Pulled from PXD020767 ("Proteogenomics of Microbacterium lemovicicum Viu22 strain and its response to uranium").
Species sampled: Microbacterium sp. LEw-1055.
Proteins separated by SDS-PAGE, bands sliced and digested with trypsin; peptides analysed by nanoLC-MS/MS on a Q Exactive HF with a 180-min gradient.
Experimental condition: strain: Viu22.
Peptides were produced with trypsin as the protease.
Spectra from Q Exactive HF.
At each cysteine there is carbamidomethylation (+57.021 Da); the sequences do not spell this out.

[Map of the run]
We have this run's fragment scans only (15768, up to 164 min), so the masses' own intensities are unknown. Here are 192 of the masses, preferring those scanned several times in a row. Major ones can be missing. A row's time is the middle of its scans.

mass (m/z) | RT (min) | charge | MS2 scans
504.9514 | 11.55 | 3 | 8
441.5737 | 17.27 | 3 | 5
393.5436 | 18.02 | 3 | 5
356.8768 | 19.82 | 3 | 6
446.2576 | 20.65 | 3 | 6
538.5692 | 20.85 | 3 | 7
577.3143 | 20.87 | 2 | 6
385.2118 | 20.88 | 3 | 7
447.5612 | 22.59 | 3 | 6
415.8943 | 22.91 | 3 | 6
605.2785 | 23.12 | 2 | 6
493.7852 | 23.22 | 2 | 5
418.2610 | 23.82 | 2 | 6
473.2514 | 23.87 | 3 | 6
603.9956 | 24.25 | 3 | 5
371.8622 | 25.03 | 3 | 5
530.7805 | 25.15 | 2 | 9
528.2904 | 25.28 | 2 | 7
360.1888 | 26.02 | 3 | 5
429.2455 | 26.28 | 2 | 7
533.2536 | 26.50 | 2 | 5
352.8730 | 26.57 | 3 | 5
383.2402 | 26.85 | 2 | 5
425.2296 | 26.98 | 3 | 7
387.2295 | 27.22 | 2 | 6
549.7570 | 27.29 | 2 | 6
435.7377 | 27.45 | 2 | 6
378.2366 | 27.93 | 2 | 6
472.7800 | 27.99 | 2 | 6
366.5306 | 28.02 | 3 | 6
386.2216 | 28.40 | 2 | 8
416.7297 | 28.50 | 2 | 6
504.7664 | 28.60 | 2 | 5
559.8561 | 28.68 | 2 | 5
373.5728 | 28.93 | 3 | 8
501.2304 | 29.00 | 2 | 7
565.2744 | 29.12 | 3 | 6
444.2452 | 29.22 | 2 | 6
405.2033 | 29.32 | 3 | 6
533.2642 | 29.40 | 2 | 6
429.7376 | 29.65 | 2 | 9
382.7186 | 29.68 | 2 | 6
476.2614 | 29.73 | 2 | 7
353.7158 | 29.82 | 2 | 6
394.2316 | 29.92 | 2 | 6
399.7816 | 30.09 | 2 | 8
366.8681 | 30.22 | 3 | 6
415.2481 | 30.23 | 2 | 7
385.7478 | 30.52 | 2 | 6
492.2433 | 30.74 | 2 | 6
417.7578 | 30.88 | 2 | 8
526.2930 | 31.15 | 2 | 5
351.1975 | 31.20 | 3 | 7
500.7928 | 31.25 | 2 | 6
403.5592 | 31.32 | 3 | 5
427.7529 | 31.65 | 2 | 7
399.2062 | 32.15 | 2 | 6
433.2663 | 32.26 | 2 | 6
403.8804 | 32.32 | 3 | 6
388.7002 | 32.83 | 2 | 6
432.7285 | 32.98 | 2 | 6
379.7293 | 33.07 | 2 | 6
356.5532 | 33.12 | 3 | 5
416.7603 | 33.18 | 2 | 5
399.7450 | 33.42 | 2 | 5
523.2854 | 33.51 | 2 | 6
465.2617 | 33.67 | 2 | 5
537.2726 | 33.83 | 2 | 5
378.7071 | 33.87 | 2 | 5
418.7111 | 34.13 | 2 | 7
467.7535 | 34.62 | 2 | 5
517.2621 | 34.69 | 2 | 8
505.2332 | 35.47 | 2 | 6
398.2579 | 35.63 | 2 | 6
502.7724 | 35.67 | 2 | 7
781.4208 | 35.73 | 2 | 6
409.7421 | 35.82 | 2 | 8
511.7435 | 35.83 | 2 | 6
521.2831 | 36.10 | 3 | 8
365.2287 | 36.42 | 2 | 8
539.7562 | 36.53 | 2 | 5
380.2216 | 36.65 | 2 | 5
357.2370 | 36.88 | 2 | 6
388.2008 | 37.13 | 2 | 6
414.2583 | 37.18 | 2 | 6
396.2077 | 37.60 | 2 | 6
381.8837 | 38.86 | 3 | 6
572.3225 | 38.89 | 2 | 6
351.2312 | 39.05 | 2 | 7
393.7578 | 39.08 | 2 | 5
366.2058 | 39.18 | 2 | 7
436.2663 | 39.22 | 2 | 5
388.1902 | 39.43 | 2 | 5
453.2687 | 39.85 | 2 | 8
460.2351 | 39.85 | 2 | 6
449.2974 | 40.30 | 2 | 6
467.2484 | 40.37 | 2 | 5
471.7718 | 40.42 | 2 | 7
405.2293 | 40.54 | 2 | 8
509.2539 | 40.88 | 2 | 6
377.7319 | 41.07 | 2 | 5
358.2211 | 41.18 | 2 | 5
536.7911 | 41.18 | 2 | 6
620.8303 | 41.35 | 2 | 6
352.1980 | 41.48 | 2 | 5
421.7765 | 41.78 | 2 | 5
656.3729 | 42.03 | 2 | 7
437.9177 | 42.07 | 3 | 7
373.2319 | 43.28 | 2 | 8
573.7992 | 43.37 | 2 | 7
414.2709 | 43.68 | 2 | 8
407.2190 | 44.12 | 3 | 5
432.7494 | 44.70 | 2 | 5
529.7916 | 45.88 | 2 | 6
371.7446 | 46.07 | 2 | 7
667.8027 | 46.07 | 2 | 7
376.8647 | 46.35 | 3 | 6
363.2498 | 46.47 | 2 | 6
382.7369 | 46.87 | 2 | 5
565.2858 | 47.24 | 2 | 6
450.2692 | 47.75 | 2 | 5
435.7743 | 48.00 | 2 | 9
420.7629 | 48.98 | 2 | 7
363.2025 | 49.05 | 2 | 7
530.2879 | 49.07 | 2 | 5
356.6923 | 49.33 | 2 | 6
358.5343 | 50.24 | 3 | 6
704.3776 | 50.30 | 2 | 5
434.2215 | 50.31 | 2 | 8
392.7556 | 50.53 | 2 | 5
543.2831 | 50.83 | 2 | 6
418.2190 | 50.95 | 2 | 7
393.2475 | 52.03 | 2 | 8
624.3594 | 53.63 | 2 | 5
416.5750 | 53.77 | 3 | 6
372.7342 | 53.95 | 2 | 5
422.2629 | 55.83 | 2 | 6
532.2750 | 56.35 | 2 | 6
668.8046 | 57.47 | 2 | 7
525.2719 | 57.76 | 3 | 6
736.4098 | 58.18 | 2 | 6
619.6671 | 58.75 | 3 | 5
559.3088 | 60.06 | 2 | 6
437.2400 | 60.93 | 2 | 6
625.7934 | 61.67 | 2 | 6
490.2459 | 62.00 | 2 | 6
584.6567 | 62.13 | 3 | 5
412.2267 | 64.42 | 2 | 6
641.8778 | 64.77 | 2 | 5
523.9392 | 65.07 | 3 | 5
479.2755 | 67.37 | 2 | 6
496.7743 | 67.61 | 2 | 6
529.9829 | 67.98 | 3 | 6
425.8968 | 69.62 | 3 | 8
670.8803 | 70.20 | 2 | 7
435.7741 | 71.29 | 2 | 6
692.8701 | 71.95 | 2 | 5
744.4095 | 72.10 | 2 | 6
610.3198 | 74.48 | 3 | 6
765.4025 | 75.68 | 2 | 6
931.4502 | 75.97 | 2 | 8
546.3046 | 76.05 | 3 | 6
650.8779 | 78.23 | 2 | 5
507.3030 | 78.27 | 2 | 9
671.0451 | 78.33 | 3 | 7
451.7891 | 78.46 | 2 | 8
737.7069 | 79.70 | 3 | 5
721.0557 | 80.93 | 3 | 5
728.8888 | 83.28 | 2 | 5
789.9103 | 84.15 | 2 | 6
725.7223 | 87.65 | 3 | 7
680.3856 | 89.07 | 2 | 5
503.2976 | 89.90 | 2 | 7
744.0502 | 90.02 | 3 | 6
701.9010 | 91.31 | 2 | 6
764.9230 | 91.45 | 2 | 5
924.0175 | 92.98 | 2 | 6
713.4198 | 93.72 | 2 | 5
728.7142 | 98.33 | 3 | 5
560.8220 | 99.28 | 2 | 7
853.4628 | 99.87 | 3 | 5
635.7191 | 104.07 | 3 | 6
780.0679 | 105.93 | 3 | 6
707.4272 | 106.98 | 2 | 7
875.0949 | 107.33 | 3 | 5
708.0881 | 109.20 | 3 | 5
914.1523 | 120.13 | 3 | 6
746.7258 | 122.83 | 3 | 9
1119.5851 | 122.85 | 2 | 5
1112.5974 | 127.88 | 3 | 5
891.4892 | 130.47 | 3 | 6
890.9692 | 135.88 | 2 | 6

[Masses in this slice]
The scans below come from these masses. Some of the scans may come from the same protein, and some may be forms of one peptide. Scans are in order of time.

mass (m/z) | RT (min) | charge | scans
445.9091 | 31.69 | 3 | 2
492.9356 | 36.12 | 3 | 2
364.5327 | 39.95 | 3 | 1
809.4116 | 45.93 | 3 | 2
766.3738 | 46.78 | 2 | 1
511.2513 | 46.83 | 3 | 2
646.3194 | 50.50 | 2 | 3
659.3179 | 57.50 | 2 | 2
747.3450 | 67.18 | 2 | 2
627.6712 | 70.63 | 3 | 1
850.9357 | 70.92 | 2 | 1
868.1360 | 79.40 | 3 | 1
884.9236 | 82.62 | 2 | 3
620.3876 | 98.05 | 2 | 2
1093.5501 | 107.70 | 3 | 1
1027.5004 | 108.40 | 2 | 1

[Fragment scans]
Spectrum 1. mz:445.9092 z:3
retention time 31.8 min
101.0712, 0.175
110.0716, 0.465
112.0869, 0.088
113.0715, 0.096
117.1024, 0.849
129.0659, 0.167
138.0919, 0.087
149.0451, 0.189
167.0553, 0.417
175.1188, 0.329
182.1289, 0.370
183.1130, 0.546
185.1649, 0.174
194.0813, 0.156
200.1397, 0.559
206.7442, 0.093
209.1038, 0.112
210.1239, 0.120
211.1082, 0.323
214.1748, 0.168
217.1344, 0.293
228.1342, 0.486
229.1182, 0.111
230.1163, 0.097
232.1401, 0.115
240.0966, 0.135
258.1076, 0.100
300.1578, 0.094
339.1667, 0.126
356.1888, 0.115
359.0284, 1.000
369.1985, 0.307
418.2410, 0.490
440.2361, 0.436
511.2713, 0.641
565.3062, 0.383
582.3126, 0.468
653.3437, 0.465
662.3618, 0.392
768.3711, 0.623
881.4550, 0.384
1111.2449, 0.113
Marked peaks: 175.1188 y1 +R, 232.1401 y2 +G, 369.1985 y3 +H, 440.2361 y4 +A, 511.2713 y5 +A, 582.3126 y6 +A, 653.3437 y7 +A, 768.3711 y8 +D, 881.4550 y9 +L, 228.1342 b2 +VQ, 356.1888 b3 +Q, 210.1239 b2-H2O, 211.1082 b2-NH3, 339.1667 b3-NH3, 200.1397 a2, 209.1038 int. AH, 229.1182 int. LD, 258.1076 int. DAA, 101.0712 immonium Q, 110.0716 immonium H, 112.0869 immonium R-NH3
Potential peptides: {"VQQVLDAAAAHGR": "99%"}

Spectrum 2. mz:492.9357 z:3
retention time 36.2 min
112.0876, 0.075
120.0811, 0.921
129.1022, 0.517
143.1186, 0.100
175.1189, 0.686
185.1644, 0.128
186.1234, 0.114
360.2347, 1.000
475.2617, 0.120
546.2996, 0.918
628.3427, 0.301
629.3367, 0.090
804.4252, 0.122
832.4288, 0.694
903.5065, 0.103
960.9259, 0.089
Marked peaks: 175.1189 y1 +R, 360.2347 y3 +GK, 475.2617 y4 +D, 546.2996 y5 +A, 628.3427 b6, 832.4288 b8 +FG, 186.1234 int. GK, 112.0876 immonium R-NH3, 120.0811 immonium F
Potential peptides: {"AGTRLEFGVADGKR": "90%"}
From: Cold-shock protein (NS220_17430, A0A147ESF3, Microbacterium testaceum)

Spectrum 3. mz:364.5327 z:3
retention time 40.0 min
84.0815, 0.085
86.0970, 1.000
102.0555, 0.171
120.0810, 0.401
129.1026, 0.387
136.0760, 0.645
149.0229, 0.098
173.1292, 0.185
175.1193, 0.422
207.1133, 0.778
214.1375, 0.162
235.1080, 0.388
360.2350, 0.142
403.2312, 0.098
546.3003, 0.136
Marked peaks: 175.1193 y1 +R, 360.2350 y3 +GK, 546.3003 b5, 84.0815 immonium K-NH3, 86.0970 immonium L/I, 102.0555 immonium E, 120.0810 immonium F
Potential peptides: {"LEFGVADGKR": "90%"}
From: Cold-shock protein (NS220_17430, A0A147ESF3, Microbacterium testaceum)

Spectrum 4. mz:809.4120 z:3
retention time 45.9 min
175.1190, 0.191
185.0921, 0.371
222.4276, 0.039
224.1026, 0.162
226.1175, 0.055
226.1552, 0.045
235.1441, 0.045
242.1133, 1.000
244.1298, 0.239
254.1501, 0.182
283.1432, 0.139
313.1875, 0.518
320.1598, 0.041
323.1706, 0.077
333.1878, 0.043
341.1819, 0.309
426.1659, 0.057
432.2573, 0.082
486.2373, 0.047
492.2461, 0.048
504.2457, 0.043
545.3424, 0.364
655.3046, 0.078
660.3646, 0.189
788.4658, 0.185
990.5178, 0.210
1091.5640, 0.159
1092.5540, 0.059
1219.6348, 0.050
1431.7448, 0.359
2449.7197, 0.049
Marked peaks: nothing assigned
Potential peptides: no confident match

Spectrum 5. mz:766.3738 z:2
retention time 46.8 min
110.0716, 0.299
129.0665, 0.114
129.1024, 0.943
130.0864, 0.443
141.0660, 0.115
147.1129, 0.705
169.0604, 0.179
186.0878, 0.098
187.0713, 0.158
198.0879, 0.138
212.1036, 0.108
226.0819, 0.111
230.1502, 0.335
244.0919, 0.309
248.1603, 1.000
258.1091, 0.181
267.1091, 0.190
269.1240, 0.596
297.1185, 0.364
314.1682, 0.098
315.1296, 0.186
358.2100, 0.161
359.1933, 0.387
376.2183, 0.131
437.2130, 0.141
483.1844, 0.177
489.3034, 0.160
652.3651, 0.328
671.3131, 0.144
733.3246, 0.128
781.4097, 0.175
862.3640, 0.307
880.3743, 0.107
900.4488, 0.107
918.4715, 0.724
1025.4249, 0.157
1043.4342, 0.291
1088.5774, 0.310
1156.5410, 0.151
Marked peaks: 147.1129 y1 +K, 248.1603 y2 +T, 376.2183 y3 +Q, 489.3034 y4 +L, 652.3651 y5 +Y, 781.4097 y6 +E, 918.4715 y7 +H, 1088.5774 y9 +GI, 187.0713 b2 +EG, 244.0919 b3 +G, 315.1296 b4 +A, 880.3743 b9, 1043.4342 b10 +Y, 129.1024 y1-H2O, 130.0864 y1-NH3, 230.1502 y2-H2O, 358.2100 y3-H2O, 359.1933 y3-NH3, 900.4488 y7-H2O, 169.0604 b2-H2O, 226.0819 b3-H2O, 297.1185 b4-H2O, 483.1844 b6-H2O, 733.3246 b8-H2O, 862.3640 b9-H2O, 1025.4249 b10-H2O, 129.0665 int. GA, 186.0878 int. GGA, 258.1091 int. GAE, 267.1091 int. HE, 437.2130 int. EGIH, 110.0716 immonium H
Potential peptides: {"EGGAEGIHEYLQTK": "99%"}

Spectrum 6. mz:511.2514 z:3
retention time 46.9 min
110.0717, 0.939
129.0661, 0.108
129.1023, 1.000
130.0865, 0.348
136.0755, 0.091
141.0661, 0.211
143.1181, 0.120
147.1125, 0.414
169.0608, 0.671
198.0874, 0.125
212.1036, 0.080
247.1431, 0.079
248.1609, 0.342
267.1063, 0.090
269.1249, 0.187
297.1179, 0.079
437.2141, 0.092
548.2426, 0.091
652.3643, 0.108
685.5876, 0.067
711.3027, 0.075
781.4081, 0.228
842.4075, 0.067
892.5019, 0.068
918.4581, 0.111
The same neutral mass as scan 5, in a different charge state and at about the same time. Recurring here: that scan's y1, y2, y5, y6 and y7.
Marked peaks: 147.1125 y1 +K, 248.1609 y2 +T, 652.3643 y5 +YLQ, 781.4081 y6 +E, 918.4581 y7 +H, 129.1023 y1-H2O, 130.0865 y1-NH3, 169.0608 b2-H2O, 297.1179 b4-H2O, 129.0661 int. GA, 267.1063 int. HE, 437.2141 int. EGIH, 110.0717 immonium H, 136.0755 immonium Y
Potential peptides: {"EGGAEGIHEYLQTK": "90%"}

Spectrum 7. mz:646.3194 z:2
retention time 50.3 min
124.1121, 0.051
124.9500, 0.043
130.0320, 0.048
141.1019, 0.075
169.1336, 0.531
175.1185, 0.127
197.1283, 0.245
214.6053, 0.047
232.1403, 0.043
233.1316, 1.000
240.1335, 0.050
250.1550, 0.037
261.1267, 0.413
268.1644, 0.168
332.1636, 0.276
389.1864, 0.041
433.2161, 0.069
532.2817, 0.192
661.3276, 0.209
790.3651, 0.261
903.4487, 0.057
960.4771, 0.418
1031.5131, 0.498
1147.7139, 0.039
Marked peaks: 175.1185 y1 +R, 232.1403 y2 +G, 433.2161 y4 +NS, 532.2817 y5 +V, 661.3276 y6 +E, 790.3651 y7 +E, 903.4487 y8 +L, 960.4771 y9 +G, 1031.5131 y10 +A, 261.1267 b2 +M(+15.99)L, 332.1636 b3 +A, 389.1864 b4 +G, 197.1283 b2-CH4SO, 268.1644 b3-CH4SO, 233.1316 a2
Potential peptides: {"M(+15.99)LAGLEEVNSGR": "99%"}
From: a variant or close relative of Sn-glycerol-3-phosphate ABC transporter ATP-binding protein UgpC (ugpC, A0ACD4B422, Microbacterium maritypicum)

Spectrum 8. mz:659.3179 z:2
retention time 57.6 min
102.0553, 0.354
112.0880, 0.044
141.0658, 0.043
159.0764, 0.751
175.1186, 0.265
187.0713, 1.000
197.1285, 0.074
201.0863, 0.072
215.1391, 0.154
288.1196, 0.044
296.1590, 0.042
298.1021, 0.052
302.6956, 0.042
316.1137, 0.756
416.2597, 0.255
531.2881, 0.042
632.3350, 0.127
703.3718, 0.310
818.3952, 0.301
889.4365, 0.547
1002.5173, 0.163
Marked peaks: 175.1186 y1 +R, 416.2597 y3 +QL, 531.2881 y4 +D, 632.3350 y5 +T, 703.3718 y6 +A, 818.3952 y7 +D, 889.4365 y8 +A, 1002.5173 y9 +I, 187.0713 b2 +DA, 316.1137 b3 +E, 298.1021 b3-H2O, 159.0764 a2, 288.1196 a3, 201.0863 int. AE, 102.0553 immonium E, 112.0880 immonium R-NH3
Potential peptides: {"DAEIADATDQLR": "99%"}

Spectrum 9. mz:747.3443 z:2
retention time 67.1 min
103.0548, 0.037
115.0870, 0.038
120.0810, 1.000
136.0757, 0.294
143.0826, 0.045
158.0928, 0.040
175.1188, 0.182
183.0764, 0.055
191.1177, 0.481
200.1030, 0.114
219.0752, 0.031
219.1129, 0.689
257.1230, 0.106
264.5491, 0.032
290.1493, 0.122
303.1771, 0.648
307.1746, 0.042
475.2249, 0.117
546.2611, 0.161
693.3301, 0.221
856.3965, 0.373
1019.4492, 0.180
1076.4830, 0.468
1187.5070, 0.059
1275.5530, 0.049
Marked peaks: 175.1188 y1 +R, 303.1771 y3 +GA, 546.2611 y6 +AGD, 693.3301 y7 +F, 856.3965 y8 +Y, 219.1129 b2 +FA, 290.1493 b3 +A, 475.2249 b5 +QG, 1019.4492 b9, 1076.4830 b10 +G, 158.0928 y1-NH3, 1187.5070 y11-NH3, 191.1177 a2, 115.0870 int. AA-CO, 143.0826 int. AA, 200.1030 int. AQ, 257.1230 int. AQG, 120.0810 immonium F, 136.0757 immonium Y
Potential peptides: {"FAAQGYYFAGDGAR": "99%"}

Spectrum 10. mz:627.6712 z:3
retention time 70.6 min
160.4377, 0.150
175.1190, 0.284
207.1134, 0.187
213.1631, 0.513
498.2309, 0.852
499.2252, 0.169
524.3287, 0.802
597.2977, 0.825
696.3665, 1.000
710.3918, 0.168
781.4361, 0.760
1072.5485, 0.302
Marked peaks: 175.1190 y1 +R, 524.3287 y4 +HVI, 710.3918 y6 +AD, 781.4361 y7 +A, 1072.5485 y10 +GSF, 498.2309 b4, 597.2977 b5 +V, 696.3665 b6 +V
Potential peptides: {"REPDVVIGSFAADHVIR": "99%"}

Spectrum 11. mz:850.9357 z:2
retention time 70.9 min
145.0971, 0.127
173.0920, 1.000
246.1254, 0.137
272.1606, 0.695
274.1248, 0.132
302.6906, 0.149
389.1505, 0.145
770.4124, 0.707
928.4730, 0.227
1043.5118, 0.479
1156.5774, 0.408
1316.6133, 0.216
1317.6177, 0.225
Marked peaks: 770.4124 y8, 928.4730 y10 +SA, 1043.5118 y11 +D, 1316.6133 y13 +CL, 173.0920 b2 +TA, 272.1606 b3 +V, 1156.5774 b12, 145.0971 a2, 389.1505 int. CLD, 1317.6177 y13 iso1
Potential peptides: {"TAVICLDSAPGAEVAAR": "90%"}

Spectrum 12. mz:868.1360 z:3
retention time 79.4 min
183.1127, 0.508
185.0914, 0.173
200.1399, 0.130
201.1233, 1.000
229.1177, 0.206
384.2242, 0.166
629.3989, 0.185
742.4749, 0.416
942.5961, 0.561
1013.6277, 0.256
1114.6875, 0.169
Marked peaks: 629.3989 y6, 742.4749 y7 +L, 942.5961 y9 +TV, 1013.6277 y10 +A, 1114.6875 y11 +T, 229.1177 b2 +EV, 201.1233 a2, 200.1399 int. AK, 384.2242 int. LAQA
Potential peptides: {"EVAKKTDDVAGDGTTTATVLAQALVK": "60%"}

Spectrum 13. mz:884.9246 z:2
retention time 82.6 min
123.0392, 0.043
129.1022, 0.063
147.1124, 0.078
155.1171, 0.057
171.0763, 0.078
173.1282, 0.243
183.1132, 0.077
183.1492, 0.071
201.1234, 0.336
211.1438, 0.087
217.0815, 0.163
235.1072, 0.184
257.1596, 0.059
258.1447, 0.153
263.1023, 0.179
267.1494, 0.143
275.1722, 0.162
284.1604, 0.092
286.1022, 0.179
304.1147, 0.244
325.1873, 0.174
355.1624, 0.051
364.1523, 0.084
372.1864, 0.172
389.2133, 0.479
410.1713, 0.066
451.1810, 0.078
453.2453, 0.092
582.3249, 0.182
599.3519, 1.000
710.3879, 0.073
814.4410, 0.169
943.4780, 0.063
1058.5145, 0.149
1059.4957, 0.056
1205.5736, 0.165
Marked peaks: 147.1124 y1 +K, 275.1722 y2 +Q, 389.2133 y3 +N, 599.3519 y5 +PL, 814.4410 y7 +SQ, 943.4780 y8 +E, 1058.5145 y9 +D, 1205.5736 y10 +F, 201.1234 b2 +LS, 129.1022 y1-H2O, 257.1596 y2-H2O, 258.1447 y2-NH3, 372.1864 y3-NH3, 582.3249 y5-NH3, 710.3879 y6-NH3, 183.1132 b2-H2O, 284.1604 b3-H2O, 173.1282 a2, 183.1492 int. PL-CO, 211.1438 int. PL, 217.0815 int. TD, 235.1072 int. DF-CO, 263.1023 int. DF, 286.1022 int. STD-H2O, 304.1147 int. STD, 325.1873 int. PLN, 364.1523 int. TDF, 410.1713 int. DFF, 451.1810 int. STDF, 453.2453 int. QPLN
Potential peptides: {"LSTDFFDESQPLNQK": "99%"}

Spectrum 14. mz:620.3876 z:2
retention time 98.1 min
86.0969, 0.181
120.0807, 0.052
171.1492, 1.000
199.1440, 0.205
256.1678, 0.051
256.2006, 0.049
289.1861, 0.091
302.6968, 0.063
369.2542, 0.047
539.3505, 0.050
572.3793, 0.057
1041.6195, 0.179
Marked peaks: 289.1861 y3 +AAK, 572.3793 y6 +ALV, 1041.6195 y11, 199.1440 b2 +VV, 256.1678 b3 +G, 171.1492 a2, 86.0969 immonium L/I
Potential peptides: {"VVGDLALALVAAK": "90%"}

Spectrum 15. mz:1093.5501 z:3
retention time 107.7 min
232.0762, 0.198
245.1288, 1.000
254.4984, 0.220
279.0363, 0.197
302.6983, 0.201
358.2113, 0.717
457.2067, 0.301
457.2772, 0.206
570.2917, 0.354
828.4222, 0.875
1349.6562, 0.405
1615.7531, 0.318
Marked peaks: 828.4222 y7, 1349.6562 y12, 1615.7531 y14 +HE, 358.2113 int. PFL, 457.2067 int. PDPF, 570.2917 int. PDPFL
Potential peptides: {"ALPDPFLVAATQNPVEHEGTYSLPEAQLDR": "60%"}

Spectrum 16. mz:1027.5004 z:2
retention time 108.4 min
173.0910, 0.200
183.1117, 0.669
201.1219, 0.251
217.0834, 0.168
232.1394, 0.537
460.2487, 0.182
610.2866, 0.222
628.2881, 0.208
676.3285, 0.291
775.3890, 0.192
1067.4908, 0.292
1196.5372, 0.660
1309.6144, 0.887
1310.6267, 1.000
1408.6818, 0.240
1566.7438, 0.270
Marked peaks: 232.1394 y2 +GR, 460.2487 y4 +VE, 676.3285 y6 +SE, 775.3890 y7 +V, 1067.4908 y9 +EY, 1196.5372 y10 +E, 1309.6144 y11 +L, 1408.6818 y12 +V, 1566.7438 y14 +GT, 201.1219 b2 +VT, 183.1117 b2-H2O, 628.2881 b7-H2O, 173.0910 int. TA, 1310.6267 y11 iso1
Potential peptides: {"VTATDGTVLEEYVSEVEGR": "99%"}

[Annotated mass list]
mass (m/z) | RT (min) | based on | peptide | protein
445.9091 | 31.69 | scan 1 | VQQVLDAAAAHGR | -
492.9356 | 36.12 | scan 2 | AGTRLEFGVADGKR | Cold-shock protein (A0A147ESF3)
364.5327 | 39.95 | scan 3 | LEFGVADGKR | Cold-shock protein (A0A147ESF3)
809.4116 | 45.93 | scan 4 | unknown | -
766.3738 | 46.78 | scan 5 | EGGAEGIHEYLQTK | -
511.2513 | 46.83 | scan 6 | EGGAEGIHEYLQTK | -
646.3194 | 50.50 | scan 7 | M(+15.99)LAGLEEVNSGR | a variant or close relative of ugpC
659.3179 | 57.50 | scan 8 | DAEIADATDQLR | -
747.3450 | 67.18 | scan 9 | FAAQGYYFAGDGAR | -
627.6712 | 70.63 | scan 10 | REPDVVIGSFAADHVIR | -
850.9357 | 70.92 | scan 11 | TAVICLDSAPGAEVAAR | -
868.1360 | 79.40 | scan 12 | EVAKKTDDVAGDGTTTATVLAQALVK (uncertain) | -
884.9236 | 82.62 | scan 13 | LSTDFFDESQPLNQK | -
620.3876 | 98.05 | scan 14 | VVGDLALALVAAK | -
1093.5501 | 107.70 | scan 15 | ALPDPFLVAATQNPVEHEGTYSLPEAQLDR (uncertain) | -
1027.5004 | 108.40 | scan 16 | VTATDGTVLEEYVSEVEGR | -

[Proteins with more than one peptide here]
- Scans 2 and 3: 2 peptides of Cold-shock protein (NS220_17430, A0A147ESF3, Microbacterium testaceum). These scans cover residues 42-55 of its 127 residues.